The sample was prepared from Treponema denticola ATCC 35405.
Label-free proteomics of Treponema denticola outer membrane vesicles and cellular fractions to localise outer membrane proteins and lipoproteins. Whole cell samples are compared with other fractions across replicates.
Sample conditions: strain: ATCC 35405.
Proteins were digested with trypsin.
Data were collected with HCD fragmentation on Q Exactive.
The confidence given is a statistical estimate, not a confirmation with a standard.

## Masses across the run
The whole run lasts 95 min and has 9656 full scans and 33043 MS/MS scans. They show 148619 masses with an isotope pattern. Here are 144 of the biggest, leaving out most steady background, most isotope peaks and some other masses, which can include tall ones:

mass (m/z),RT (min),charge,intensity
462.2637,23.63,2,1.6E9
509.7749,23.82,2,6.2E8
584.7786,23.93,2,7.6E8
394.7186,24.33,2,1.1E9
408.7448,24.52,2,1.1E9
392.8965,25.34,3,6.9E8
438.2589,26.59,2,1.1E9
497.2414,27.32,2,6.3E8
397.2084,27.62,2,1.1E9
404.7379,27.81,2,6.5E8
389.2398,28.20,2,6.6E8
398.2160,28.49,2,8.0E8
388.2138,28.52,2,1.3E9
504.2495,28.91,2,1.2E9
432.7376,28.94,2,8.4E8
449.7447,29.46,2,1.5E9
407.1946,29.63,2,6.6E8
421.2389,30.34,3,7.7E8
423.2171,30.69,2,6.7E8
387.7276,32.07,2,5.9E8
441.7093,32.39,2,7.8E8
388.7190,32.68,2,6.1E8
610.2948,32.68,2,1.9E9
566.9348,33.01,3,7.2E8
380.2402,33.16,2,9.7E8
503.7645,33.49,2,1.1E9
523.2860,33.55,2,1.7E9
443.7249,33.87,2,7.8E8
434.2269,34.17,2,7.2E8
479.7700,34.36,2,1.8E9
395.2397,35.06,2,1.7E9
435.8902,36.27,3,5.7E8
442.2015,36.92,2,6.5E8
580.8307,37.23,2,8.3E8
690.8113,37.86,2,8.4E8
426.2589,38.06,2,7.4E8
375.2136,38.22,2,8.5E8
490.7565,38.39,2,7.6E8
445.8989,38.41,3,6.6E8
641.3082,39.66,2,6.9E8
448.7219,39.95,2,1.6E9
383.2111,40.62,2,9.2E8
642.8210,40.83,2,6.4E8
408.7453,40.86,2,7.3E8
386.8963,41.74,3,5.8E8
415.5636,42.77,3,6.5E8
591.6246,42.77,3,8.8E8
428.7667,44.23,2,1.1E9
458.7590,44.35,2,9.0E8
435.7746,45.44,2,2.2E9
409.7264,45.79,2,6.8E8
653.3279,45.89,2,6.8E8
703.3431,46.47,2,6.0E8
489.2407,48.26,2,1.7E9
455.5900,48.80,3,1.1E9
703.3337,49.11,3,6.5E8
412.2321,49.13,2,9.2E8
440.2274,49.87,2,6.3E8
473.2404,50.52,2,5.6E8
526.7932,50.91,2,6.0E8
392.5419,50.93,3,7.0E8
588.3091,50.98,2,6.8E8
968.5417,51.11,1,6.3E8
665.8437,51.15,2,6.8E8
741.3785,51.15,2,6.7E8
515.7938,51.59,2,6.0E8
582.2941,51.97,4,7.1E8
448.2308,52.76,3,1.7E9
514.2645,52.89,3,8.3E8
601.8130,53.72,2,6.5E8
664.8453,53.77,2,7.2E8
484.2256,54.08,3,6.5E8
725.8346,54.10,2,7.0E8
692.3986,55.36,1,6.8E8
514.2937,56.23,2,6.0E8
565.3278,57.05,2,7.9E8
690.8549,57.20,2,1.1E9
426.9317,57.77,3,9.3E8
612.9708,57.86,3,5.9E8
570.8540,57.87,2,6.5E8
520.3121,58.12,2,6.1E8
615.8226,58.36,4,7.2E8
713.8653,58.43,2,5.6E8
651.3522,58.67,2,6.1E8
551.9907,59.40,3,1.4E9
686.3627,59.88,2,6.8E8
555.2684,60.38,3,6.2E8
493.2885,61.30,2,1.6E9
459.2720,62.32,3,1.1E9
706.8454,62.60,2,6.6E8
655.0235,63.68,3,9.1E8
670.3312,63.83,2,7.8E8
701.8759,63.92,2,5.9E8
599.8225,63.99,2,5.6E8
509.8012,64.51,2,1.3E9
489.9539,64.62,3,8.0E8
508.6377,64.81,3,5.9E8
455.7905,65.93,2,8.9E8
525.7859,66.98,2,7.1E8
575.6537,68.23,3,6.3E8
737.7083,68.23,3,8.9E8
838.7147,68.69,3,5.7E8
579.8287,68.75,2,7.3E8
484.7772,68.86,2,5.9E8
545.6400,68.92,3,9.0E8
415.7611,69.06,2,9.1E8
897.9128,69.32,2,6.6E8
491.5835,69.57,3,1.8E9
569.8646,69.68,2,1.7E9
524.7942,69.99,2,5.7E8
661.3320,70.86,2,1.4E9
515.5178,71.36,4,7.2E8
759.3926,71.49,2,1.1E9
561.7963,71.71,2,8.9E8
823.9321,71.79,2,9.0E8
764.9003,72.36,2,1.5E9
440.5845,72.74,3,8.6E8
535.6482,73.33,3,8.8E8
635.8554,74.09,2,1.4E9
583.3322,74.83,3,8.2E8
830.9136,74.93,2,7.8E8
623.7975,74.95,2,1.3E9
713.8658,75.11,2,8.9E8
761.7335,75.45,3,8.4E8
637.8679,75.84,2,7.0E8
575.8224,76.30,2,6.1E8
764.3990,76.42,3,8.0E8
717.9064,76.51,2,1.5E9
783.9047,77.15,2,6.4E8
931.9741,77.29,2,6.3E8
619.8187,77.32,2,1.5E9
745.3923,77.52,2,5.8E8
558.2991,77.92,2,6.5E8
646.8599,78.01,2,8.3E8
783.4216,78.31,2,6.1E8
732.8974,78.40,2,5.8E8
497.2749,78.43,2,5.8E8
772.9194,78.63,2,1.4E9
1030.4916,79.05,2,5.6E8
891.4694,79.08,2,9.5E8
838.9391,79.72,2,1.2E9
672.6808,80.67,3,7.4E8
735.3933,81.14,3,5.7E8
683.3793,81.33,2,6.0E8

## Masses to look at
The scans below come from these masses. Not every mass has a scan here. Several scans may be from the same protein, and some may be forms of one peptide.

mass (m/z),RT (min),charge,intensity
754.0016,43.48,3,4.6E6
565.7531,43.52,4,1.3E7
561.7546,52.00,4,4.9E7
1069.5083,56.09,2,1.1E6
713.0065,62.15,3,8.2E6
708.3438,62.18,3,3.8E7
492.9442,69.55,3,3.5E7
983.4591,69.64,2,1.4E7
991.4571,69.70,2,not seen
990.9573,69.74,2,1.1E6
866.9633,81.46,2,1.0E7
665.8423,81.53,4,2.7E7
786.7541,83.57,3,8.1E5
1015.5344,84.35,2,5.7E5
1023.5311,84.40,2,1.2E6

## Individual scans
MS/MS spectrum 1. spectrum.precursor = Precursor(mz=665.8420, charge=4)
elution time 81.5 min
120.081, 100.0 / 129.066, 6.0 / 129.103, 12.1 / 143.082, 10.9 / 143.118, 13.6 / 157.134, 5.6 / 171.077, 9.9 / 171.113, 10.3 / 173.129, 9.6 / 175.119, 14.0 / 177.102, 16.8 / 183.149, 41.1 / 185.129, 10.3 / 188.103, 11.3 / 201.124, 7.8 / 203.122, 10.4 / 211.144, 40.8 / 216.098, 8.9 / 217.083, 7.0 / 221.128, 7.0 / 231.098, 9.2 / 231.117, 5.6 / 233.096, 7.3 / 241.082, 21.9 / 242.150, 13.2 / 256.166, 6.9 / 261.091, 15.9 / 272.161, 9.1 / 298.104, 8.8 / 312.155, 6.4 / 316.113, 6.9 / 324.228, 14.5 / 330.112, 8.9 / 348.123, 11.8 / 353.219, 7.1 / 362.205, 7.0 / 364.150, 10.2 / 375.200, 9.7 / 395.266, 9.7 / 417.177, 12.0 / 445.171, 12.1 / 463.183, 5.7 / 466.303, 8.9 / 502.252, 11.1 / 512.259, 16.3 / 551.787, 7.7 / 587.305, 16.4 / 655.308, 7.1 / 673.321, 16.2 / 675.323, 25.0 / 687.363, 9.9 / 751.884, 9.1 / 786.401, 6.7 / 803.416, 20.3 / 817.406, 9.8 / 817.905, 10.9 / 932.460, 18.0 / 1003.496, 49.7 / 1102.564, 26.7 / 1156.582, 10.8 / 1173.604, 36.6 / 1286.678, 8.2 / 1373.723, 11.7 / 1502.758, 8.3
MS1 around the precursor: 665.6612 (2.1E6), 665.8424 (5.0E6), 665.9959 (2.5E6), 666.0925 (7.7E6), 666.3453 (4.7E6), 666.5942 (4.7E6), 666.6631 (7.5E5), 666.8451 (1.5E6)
Peak annotations:
y1 +R	175.119
y3 +AE	375.200
y3++	188.103
y4 +H	512.259
y5 +Y	675.323
y6 +K	803.416
y7 +E	932.460
y8 +A	1003.496
y8++	502.252
y9 +V	1102.564
y9++	551.787
y10 +A	1173.604
y10++	587.305
y11 +I	1286.678
y12 +S	1373.723
y12++	687.363
y13 +E	1502.758
y13++	751.884
y14++ +M	817.406
b3 +EEG	316.113
b4 +F	463.183
b6 +PL	673.321
b7 +I	786.401
y10-NH3	1156.582
b2-H2O	241.082
b3-H2O	298.104
b4-H2O	445.171
b6-H2O	655.308
a2	231.098
AA internal	143.082
AV-CO internal	143.118
IA-CO internal	157.134
AV internal	171.113
SI-CO internal	173.129
PL-CO internal	183.149
IA internal	185.129
SI internal	201.124
VM-CO internal	203.122
PL internal	211.144
ES internal	217.083
VM internal	231.117
ME-CO internal	233.096
AAV internal	242.150
IAA internal	256.166
ME internal	261.091
SIA internal	272.161
PLI internal	324.228
MES-H2O internal	330.112
MES internal	348.123
PLIA internal	395.266
PLIAA internal	466.303
imm(F)	120.081
y14++ 13C	817.905
Proposed sequence: EEGFPLIAAVMESIAVAEKYHAER (prob. 99%)
Protein: Rubrerythrin (TDE_0434, Q73QK9)

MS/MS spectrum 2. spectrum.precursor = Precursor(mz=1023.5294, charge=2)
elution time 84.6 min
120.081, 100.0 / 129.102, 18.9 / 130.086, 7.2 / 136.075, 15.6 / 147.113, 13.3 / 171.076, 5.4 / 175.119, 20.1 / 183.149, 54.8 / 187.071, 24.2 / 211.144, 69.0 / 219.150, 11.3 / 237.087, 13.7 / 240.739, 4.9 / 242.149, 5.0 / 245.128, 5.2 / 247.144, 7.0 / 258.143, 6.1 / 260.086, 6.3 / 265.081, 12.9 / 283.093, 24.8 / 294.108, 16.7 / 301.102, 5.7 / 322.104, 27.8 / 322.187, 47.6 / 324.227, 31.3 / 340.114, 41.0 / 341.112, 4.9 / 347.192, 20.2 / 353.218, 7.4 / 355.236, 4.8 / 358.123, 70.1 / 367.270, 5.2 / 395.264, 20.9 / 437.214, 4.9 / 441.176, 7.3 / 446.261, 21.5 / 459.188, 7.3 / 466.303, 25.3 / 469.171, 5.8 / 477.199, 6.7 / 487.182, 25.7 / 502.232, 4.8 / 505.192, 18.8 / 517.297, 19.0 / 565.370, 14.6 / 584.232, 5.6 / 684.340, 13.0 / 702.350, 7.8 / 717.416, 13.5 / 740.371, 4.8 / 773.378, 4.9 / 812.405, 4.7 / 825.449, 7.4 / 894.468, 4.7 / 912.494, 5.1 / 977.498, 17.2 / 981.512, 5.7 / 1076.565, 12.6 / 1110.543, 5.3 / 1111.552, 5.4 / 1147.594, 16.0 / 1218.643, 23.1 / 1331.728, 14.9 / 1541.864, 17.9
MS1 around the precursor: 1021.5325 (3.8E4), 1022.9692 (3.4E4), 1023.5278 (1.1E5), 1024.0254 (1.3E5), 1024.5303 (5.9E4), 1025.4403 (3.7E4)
Peak annotations:
y1 +K	147.113
y3 +AE	347.192
y4 +V	446.261
y5 +A	517.297
y7 +SI	717.416
y9 +ME	977.498
y10 +V	1076.565
y11 +A	1147.594
y12 +A	1218.643
y13 +I	1331.728
y15 +PL	1541.864
b2 +(ac)-EE	301.102
b3 +G	358.123
b4 +F	505.192
y1-H2O	129.102
y1-NH3	130.086
y2-H2O	258.143
b2-H2O	283.093
b3-H2O	340.114
b4-H2O	487.182
b5-H2O	584.232
a4	477.199
PL-CO internal	183.149
EG internal	187.071
PL internal	211.144
AAV internal	242.149
FP internal	245.128
PLI internal	324.227
IAAV internal	355.236
PLIA internal	395.264
PLIAA internal	466.303
PLIAAV internal	565.370
imm(F)	120.081
Proposed sequence: (ac)-EEGFPLIAAVMESIAVAEK (prob. 75%) or other (prob. 25%)
Protein: Rubrerythrin (TDE_0434, Q73QK9), if the peptide is right

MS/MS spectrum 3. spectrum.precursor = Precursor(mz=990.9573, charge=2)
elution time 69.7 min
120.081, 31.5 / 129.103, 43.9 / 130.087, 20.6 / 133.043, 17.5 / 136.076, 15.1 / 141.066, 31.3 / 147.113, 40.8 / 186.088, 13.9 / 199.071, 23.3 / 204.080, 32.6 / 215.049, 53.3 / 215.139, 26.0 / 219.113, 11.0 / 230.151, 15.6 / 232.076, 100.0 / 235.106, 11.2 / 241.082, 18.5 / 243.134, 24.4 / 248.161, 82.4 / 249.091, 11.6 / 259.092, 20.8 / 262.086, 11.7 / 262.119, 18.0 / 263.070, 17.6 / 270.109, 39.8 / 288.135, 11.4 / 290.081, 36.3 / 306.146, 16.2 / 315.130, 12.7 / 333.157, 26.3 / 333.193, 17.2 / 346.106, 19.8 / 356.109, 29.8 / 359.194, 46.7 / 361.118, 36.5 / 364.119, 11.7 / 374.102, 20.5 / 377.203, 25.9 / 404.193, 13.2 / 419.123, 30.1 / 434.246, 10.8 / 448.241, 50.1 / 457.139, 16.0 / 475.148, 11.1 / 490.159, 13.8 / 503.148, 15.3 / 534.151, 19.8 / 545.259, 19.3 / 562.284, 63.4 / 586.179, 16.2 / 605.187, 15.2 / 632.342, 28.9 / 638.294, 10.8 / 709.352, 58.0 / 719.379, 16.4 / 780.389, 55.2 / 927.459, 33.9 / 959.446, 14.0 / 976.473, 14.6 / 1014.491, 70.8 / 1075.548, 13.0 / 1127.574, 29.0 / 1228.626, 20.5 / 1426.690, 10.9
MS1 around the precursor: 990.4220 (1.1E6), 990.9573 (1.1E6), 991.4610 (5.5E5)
Peak annotations:
y1 +K	147.113
y2 +W	333.193
y3 +T	434.246
y5 +PT	632.342
y6 +S	719.379
y8 +QE	976.473
y9 +V	1075.548
b2 +LE	243.134
y1-H2O	129.103
y1-NH3	130.087
y8-NH3	959.446
a2	215.139
Proposed sequence: LEENSM(ox)WVQESPTTWK (prob. 90%)
Protein: Rubrerythrin (TDE_0434, Q73QK9)
Further peaks fit a co-eluting peptide: AC(cam)EEDM(ox)TLSFAFNAETK (2+), giving b2 232.076, y2 248.161, b3 361.118, y3 377.203, y4 448.241, b4 490.159, y5 562.284, b5 605.187, y6 709.352, y7 780.389, y8 927.459, y9 1014.491, y10 1127.574, y11 1228.626

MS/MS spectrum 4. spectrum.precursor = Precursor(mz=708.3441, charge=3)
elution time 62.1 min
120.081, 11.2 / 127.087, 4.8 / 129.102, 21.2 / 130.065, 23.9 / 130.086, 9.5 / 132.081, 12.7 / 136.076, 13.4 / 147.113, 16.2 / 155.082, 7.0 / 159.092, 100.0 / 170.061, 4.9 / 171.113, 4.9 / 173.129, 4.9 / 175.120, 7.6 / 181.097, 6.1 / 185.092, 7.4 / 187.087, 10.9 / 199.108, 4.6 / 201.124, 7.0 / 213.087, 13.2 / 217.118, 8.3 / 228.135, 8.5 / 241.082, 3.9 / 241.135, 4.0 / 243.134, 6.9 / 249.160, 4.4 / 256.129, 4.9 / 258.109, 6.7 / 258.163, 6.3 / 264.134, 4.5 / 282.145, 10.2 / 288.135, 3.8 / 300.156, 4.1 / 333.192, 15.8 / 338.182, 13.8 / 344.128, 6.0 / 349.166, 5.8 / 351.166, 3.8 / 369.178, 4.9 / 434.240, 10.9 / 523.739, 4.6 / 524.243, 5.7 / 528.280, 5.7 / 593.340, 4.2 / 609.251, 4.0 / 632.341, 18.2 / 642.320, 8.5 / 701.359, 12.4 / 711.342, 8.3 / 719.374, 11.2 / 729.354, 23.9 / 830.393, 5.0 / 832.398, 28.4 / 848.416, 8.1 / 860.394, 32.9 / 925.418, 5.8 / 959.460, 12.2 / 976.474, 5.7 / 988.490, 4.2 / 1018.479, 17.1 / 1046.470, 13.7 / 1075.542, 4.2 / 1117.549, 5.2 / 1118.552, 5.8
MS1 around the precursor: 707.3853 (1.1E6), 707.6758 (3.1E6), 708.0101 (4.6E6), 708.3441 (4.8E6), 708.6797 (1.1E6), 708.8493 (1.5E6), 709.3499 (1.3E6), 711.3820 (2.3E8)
Peak annotations:
y1 +K	147.113
y2 +W	333.192
y3 +T	434.240
y5 +PT	632.341
y6 +S	719.374
y7 +E	848.416
y8 +Q	976.474
y9 +V	1075.542
b4	528.280
b5 +N	642.320
b6 +S	729.354
b7 +M	860.394
b8 +W	1046.470
b8++	523.739
y1-H2O	129.102
y1-NH3	130.086
y6-H2O	701.359
b2-NH3++	127.087
b4-NH3++	256.129
b6-H2O	711.342
a7	832.398
a8	1018.479
PT-CO internal	171.113
PT-H2O internal	181.097
SP internal	185.092
PT internal	199.108
VQ internal	228.135
LE internal	243.134
QE internal	258.109
PTT-H2O internal	282.145
TW internal	288.135
PTT internal	300.156
imm(W)	159.092
b8++ 13C	524.243
Proposed sequence: RLEENSMWVQESPTTWK isolated at M+2 (prob. 99%)
Protein: Rubrerythrin (TDE_0434, Q73QK9)

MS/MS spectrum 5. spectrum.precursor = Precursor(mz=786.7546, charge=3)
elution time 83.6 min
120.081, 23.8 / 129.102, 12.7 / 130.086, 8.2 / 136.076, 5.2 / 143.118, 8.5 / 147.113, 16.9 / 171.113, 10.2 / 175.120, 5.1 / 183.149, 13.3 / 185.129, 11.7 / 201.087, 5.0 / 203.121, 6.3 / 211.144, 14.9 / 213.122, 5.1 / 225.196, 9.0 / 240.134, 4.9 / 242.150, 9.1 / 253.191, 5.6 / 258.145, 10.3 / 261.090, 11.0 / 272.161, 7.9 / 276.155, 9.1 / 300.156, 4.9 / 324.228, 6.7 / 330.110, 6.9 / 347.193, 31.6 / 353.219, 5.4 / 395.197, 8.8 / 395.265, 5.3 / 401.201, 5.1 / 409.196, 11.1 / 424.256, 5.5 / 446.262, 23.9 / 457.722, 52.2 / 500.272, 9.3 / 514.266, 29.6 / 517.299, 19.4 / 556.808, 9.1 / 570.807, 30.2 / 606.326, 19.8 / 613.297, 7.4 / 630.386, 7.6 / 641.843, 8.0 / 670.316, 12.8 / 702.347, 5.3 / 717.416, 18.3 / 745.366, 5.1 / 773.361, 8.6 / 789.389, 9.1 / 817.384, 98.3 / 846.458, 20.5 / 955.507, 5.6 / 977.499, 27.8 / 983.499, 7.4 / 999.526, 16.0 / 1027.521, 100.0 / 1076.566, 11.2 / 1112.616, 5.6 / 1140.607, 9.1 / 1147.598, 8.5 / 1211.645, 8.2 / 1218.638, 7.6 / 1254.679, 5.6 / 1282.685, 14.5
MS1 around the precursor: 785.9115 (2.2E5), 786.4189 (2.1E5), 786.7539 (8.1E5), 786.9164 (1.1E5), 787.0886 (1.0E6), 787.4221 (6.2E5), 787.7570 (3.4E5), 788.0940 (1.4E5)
Peak annotations:
y1 +K	147.113
y2 +E	276.155
y3 +A	347.193
y4 +V	446.262
y5 +A	517.299
y6 +I	630.386
y7 +S	717.416
y8 +E	846.458
y9 +M	977.499
y10 +V	1076.566
y11 +A	1147.598
y12 +A	1218.638
b5	613.297
b6 +G	670.316
b7 +F	817.384
b7++	409.196
b8++ +P	457.722
b9 +L	1027.521
b9++	514.266
b10 +I	1140.607
b10++	570.807
b11 +A	1211.645
b11++	606.326
b12 +A	1282.685
b12++	641.843
y1-H2O	129.102
y1-NH3	130.086
y2-H2O	258.145
y5-NH3	500.272
a2	171.113
a7	789.389
a9	999.526
a10	1112.616
a12	1254.679
PL-CO internal	183.149
IA internal	185.129
AE internal	201.087
PL internal	211.144
AAV internal	242.150
ME internal	261.090
SIA internal	272.161
VAE internal	300.156
PLI internal	324.228
PLIA internal	395.265
ESIA internal	401.201
imm(F)	120.081
Proposed sequence: (+26)-TAREEGFPLIAAVMESIAVAEK (prob. 80%) or other (prob. 20%)
Protein: Rubrerythrin (TDE_0434, Q73QK9), if the peptide is right

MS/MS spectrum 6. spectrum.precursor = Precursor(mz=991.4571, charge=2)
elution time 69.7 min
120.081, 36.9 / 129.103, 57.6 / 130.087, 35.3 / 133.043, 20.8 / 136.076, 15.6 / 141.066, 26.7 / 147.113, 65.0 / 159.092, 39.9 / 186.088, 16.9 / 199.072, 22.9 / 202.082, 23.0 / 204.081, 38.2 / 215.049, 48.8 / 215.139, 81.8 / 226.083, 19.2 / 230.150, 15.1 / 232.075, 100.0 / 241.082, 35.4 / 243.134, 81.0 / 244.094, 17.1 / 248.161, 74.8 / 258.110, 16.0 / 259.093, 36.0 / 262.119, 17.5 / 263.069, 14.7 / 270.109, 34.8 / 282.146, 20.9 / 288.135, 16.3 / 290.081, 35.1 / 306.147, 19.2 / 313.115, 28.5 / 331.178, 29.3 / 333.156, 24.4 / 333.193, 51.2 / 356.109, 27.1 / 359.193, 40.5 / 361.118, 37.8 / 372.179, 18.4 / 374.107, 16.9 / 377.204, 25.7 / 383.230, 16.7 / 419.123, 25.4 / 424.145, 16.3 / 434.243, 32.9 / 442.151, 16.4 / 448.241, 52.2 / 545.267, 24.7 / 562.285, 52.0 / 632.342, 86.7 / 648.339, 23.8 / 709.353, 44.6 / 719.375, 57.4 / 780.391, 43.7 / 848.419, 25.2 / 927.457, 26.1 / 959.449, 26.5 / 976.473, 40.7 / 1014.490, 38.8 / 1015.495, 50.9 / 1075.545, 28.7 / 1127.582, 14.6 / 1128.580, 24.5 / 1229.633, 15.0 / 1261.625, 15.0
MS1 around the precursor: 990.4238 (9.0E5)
Peak annotations:
y1 +K	147.113
y2 +W	333.193
y3 +T	434.243
y5 +PT	632.342
y6 +S	719.375
y7 +E	848.419
y8 +Q	976.473
y9 +V	1075.545
y10 +W	1261.625
b2 +LE	243.134
b3 +E	372.179
y1-H2O	129.103
y1-NH3	130.087
y8-NH3	959.449
a2	215.139
imm(W)	159.092
Proposed sequence: LEENSM(ox)WVQESPTTWK isolated at M+1 (prob. 98%)
Protein: Rubrerythrin (TDE_0434, Q73QK9)

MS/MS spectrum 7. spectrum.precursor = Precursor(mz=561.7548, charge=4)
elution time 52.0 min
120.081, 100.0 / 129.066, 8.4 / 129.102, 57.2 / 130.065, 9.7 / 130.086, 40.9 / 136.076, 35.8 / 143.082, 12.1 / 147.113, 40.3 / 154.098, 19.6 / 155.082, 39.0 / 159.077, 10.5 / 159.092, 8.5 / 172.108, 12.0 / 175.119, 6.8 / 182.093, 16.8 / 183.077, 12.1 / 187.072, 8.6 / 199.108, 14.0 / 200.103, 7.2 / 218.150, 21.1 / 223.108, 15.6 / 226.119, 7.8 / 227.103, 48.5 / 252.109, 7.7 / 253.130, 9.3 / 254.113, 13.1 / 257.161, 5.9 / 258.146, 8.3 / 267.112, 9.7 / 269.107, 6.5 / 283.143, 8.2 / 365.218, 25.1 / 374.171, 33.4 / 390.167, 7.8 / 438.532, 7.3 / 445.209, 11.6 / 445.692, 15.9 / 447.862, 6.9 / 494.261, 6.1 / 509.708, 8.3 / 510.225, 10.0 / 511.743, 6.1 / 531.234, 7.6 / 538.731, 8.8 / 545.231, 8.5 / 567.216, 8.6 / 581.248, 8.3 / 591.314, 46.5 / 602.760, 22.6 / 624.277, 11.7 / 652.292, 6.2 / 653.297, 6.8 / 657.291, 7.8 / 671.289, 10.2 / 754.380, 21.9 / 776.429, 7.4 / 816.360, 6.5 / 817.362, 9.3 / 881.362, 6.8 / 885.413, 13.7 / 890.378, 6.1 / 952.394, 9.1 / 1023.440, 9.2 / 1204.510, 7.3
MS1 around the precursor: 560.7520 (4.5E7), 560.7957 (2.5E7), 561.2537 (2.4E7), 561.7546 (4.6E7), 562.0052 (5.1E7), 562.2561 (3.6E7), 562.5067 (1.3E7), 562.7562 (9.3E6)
Peak annotations:
y1 +K	147.113
y2 +A	218.150
y3 +F	365.218
y4 +E	494.261
y5 +P	591.314
y6 +Y	754.380
y7 +M	885.413
y8++ +H	511.743
b2 +QA	200.103
y1-H2O	129.102
y1-NH3	130.086
b2-H2O	182.093
b2-NH3	183.077
b3-H2O	253.130
b3-NH3	254.113
b7-H2O	624.277
b9-H2O	890.378
b9-H2O++	445.692
b10-H2O++	538.731
b11-H2O	1204.510
b11-H2O++	602.760
b12-H2O++	671.289
a2	172.108
AG internal	129.066
AA internal	143.082
GE-CO internal	159.077
GE internal	187.072
PE-CO internal	199.108
PE internal	227.103
NH internal	252.109
HM internal	269.107
PEF internal	374.171
YPE internal	390.167
PEFA internal	445.209
HEWQ internal	581.248
imm(F)	120.081
imm(Y)	136.076
imm(W)	159.092
Proposed sequence: QAAAGENHEWQHMYPEFAK (prob. 99%)
Protein: Rubrerythrin (TDE_0434, Q73QK9)

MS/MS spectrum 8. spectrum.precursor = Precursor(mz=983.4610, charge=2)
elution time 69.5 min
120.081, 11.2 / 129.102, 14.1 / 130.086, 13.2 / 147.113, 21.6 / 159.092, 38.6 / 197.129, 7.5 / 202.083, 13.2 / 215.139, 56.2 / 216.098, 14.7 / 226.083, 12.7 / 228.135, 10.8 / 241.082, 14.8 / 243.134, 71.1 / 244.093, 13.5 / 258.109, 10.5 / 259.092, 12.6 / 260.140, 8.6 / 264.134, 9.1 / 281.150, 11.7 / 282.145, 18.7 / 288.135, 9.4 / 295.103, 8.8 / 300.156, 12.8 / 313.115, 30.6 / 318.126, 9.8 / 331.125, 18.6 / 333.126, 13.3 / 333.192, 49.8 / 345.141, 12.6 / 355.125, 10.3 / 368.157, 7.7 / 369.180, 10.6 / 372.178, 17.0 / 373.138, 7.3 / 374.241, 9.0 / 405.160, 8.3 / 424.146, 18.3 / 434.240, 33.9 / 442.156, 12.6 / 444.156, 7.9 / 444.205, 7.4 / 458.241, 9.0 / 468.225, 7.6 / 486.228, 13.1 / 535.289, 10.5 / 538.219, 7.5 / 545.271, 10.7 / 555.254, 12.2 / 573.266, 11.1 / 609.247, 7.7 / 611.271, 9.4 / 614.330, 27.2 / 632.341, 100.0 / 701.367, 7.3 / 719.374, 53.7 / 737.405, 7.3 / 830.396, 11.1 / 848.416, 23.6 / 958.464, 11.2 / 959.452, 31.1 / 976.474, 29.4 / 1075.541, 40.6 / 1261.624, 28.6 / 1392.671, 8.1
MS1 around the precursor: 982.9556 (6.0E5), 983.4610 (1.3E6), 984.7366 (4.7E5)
Peak annotations:
y1 +K	147.113
y2 +W	333.192
y3 +T	434.240
y4 +T	535.289
y5 +P	632.341
y6 +S	719.374
y7 +E	848.416
y8 +Q	976.474
y9 +V	1075.541
y10 +W	1261.624
y11 +M	1392.671
b2 +LE	243.134
b3 +E	372.178
y1-H2O	129.102
y1-NH3	130.086
y5-H2O	614.330
y6-H2O	701.367
y8-H2O	958.464
y8-NH3	959.452
a2	215.139
NS internal	202.083
EN-CO internal	216.098
EN-H2O internal	226.083
VQ internal	228.135
EE-H2O internal	241.082
EN internal	244.093
QE internal	258.109
EE internal	259.092
TW-CO internal	260.140
PTT-H2O internal	282.145
TW internal	288.135
PTT internal	300.156
ENS-H2O internal	313.115
MW internal	318.126
ENS internal	331.125
NSM internal	333.126
QES internal	345.141
EEN-H2O internal	355.125
EEN internal	373.138
SMW internal	405.160
imm(W)	159.092
Proposed sequence: LEENSMWVQESPTTWK isolated at M+1 (prob. 99%)
Protein: Rubrerythrin (TDE_0434, Q73QK9)

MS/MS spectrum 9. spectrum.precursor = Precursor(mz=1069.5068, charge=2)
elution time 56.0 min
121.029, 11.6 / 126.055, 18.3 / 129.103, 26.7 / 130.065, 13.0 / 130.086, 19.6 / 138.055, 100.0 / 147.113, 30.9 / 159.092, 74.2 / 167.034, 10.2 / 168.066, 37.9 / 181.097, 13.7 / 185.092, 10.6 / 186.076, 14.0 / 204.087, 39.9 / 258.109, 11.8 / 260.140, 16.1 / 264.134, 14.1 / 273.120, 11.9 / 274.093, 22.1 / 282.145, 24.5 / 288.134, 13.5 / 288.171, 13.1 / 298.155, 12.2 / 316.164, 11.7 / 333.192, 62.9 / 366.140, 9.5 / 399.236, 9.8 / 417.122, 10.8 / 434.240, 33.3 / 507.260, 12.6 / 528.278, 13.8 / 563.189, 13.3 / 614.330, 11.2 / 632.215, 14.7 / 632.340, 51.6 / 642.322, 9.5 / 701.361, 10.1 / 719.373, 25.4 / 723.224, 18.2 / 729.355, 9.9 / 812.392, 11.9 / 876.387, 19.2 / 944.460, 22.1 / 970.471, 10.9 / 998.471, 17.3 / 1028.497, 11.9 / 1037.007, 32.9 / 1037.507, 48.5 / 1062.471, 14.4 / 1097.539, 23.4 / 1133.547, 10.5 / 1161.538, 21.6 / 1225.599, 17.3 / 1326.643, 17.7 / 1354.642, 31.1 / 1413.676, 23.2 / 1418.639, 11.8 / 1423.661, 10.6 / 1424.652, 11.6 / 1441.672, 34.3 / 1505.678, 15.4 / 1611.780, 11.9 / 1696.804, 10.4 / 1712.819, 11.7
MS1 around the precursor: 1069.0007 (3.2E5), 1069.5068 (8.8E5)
Peak annotations:
y1 +K	147.113
y2 +W	333.192
y3 +T	434.240
y5 +PT	632.340
y6 +S	719.373
b3 +RLE	399.236
b4 +E	528.278
b5 +N	642.322
b6 +S	729.355
b7 +M(ox)	876.387
b8 +W	1062.471
b9 +V	1161.538
b11 +QE	1418.639
b12 +S	1505.678
y1-H2O	129.103
y1-NH3	130.086
y2-NH3	316.164
y5-H2O	614.330
y6-H2O	701.361
b7-CH4SO	812.392
b8-CH4SO	998.471
b9-CH4SO	1097.539
b10-CH4SO	1225.599
b11-CH4SO	1354.642
b12-CH4SO	1441.672
a9	1133.547
parent-CH4SO++	1037.007
imm(W)	159.092
parent-CH4SO++ 13C	1037.507
Proposed sequence: RLEENSM(ox)WVQESPTTWK isolated at M+1 (prob. 99%)
Protein: Rubrerythrin (TDE_0434, Q73QK9)

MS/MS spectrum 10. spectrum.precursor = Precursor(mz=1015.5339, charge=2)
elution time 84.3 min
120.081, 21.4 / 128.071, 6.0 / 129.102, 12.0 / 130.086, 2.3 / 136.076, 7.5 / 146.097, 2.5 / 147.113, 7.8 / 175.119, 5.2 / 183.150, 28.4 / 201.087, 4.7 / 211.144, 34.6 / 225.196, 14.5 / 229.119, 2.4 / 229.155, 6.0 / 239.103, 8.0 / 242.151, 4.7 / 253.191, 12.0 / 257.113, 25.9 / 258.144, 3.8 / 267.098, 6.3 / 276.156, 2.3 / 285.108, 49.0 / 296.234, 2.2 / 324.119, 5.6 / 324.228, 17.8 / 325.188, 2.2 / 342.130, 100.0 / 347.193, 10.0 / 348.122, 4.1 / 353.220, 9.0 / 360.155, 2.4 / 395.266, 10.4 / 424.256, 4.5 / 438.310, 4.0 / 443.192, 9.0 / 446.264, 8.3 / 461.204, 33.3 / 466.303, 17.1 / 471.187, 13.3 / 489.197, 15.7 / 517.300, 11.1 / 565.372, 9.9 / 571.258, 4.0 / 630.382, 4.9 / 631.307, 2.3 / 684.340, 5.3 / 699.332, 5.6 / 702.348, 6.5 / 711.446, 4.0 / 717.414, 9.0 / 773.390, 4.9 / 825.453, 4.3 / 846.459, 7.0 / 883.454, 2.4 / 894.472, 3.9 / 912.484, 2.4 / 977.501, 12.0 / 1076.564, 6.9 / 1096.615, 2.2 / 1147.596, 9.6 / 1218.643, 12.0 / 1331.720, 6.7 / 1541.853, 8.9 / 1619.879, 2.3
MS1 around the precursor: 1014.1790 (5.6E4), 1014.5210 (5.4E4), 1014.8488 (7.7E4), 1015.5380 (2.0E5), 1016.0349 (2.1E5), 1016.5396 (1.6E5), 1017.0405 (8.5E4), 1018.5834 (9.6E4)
Peak annotations:
y1 +K	147.113
y2 +E	276.156
y3 +A	347.193
y4 +V	446.264
y5 +A	517.300
y6 +I	630.382
y7 +S	717.414
y8 +E	846.459
y9 +M	977.501
y10 +V	1076.564
y11 +A	1147.596
y12 +A	1218.643
y13 +I	1331.720
y15 +PL	1541.853
b2 +(+26)-EE	285.108
b3 +G	342.130
b4 +F	489.197
b6 +PL	699.332
b8 +IA	883.454
y1-H2O	129.102
y1-NH3	130.086
y2-H2O	258.144
b2-H2O	267.098
b3-H2O	324.119
b4-H2O	471.187
a1	128.071
a2	257.113
a4	461.204
PL-CO internal	183.150
AE internal	201.087
PL internal	211.144
AAV internal	242.151
PLI internal	324.228
MES internal	348.122
PLIA internal	395.266
PLIAA internal	466.303
PLIAAV internal	565.372
imm(F)	120.081
Proposed sequence: (+26)-EEGFPLIAAVMESIAVAEK (prob. 90%)
Protein: Rubrerythrin (TDE_0434, Q73QK9)

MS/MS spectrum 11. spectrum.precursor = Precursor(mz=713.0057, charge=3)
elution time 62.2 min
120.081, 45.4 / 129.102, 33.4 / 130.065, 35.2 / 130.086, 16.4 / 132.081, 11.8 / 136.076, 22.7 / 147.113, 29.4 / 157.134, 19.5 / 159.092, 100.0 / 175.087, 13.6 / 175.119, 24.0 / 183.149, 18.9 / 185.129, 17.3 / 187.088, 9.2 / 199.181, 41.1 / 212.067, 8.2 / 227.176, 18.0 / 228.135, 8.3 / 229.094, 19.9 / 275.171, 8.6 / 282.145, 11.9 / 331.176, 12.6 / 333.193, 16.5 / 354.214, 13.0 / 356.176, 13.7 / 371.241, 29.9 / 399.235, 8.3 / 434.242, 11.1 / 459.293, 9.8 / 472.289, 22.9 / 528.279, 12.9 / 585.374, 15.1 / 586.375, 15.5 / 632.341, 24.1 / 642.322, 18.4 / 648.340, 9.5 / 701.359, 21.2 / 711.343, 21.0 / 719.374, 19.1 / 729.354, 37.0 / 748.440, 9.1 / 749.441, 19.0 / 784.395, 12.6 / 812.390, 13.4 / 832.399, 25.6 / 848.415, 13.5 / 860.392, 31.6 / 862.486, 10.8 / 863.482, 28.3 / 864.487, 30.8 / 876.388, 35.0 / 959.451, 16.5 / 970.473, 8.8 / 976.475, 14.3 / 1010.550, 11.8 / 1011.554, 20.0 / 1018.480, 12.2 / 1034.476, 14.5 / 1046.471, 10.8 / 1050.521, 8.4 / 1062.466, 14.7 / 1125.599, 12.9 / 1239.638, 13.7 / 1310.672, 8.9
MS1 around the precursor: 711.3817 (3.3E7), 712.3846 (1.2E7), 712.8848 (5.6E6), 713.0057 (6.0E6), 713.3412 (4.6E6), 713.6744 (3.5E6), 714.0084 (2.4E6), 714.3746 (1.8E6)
Compared with scan 3, the neutral mass is about 156.10 Da heavier. Recurring here: scan 3's y1, y2, y3, y5, y6 and y8. Shifted by that mass: scan 3's b2 to 399.235 (b3 here).
Peak annotations:
y1 +K	147.113
y2 +W	333.193
y3 +T	434.242
y5 +PT	632.341
y6 +S	719.374
y7 +E	848.415
y8 +Q	976.475
b3 +RLE	399.235
b4 +E	528.279
b5 +N	642.322
b6 +S	729.354
b7 +M(ox)	876.388
b8 +W	1062.466
y1-H2O	129.102
y1-NH3	130.086
y6-H2O	701.359
y8-NH3	959.451
b6-H2O	711.343
b6-H2O++	356.176
b7-CH4SO	812.390
a3	371.241
a8	1034.476
imm(W)	159.092
Proposed sequence: RLEENSM(ox)WVQESPTTWK (prob. 99%)
Protein: Rubrerythrin (TDE_0434, Q73QK9)

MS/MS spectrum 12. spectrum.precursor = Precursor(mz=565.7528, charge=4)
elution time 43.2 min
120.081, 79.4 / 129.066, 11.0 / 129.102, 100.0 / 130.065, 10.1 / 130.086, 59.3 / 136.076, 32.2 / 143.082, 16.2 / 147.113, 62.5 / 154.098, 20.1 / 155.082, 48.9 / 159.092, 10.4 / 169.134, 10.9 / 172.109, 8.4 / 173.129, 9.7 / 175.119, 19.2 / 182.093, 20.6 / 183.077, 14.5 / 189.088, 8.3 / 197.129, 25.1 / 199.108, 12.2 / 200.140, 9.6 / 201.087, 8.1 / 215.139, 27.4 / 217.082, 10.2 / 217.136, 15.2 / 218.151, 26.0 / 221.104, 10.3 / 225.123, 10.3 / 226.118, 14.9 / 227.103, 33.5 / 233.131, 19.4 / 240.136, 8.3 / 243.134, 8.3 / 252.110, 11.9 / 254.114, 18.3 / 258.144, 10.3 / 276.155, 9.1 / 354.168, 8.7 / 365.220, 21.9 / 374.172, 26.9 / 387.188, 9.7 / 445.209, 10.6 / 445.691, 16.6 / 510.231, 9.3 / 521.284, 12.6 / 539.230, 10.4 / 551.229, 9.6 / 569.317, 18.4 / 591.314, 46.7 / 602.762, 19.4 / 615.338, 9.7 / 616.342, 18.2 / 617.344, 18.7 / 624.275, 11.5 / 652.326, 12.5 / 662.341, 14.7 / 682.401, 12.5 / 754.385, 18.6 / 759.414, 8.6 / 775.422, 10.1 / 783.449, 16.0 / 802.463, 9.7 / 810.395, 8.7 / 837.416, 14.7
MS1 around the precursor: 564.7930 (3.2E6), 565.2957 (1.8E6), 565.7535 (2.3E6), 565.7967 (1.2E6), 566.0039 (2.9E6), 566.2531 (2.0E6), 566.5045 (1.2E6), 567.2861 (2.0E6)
Against scan 7, the neutral mass is about 15.99 Da heavier. Shared peaks include scan 7's y1, y2, y3, y5 and y6.
Peak annotations:
y1 +K	147.113
y2 +A	218.151
y3 +F	365.220
y5 +PE	591.314
y6 +Y	754.385
y1-H2O	129.102
y1-NH3	130.086
y2-H2O	200.140
y7-CH4SO	837.416
b2-H2O	182.093
b2-NH3	183.077
b3-NH3	254.114
b6-H2O	510.231
b7-H2O	624.275
b9-H2O++	445.691
b10-NH3++	539.230
b11-H2O++	602.762
a2	172.109
PEF internal	374.172
PEFA internal	445.209
imm(F)	120.081
imm(Y)	136.076
imm(W)	159.092
Proposed sequence: QAAAGENHEWQHM(ox)YPEFAK (prob. 90%)
Protein: Rubrerythrin (TDE_0434, Q73QK9)

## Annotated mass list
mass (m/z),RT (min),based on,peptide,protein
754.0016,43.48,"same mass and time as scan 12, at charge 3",QAAAGENHEWQHM(ox)YPEFAK,Rubrerythrin (Q73QK9)
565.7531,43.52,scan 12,QAAAGENHEWQHM(ox)YPEFAK,Rubrerythrin (Q73QK9)
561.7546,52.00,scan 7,QAAAGENHEWQHMYPEFAK,Rubrerythrin (Q73QK9)
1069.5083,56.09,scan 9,RLEENSM(ox)WVQESPTTWK isolated at M+1,Rubrerythrin (Q73QK9)
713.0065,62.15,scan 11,RLEENSM(ox)WVQESPTTWK,Rubrerythrin (Q73QK9)
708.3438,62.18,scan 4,RLEENSMWVQESPTTWK isolated at M+2,Rubrerythrin (Q73QK9)
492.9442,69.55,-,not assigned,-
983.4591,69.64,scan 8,LEENSMWVQESPTTWK isolated at M+1,Rubrerythrin (Q73QK9)
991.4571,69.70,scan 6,LEENSM(ox)WVQESPTTWK isolated at M+1,Rubrerythrin (Q73QK9)
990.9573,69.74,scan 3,LEENSM(ox)WVQESPTTWK,Rubrerythrin (Q73QK9)
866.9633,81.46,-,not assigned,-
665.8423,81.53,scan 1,EEGFPLIAAVMESIAVAEKYHAER,Rubrerythrin (Q73QK9)
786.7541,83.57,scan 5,(+26)-TAREEGFPLIAAVMESIAVAEK (uncertain),"Rubrerythrin (Q73QK9), if the peptide is right"
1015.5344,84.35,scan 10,(+26)-EEGFPLIAAVMESIAVAEK,Rubrerythrin (Q73QK9)
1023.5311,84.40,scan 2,(ac)-EEGFPLIAAVMESIAVAEK (uncertain),"Rubrerythrin (Q73QK9), if the peptide is right"

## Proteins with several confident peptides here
- Scans 1, 3, 4, 6, 7, 8, 9, 10, 11 and 12: 5 peptides of Rubrerythrin (TDE_0434, Q73QK9). These scans cover residues 89-107, 111-134 and 141-157 of its 191 residues. Scans 2 and 5 may belong here too.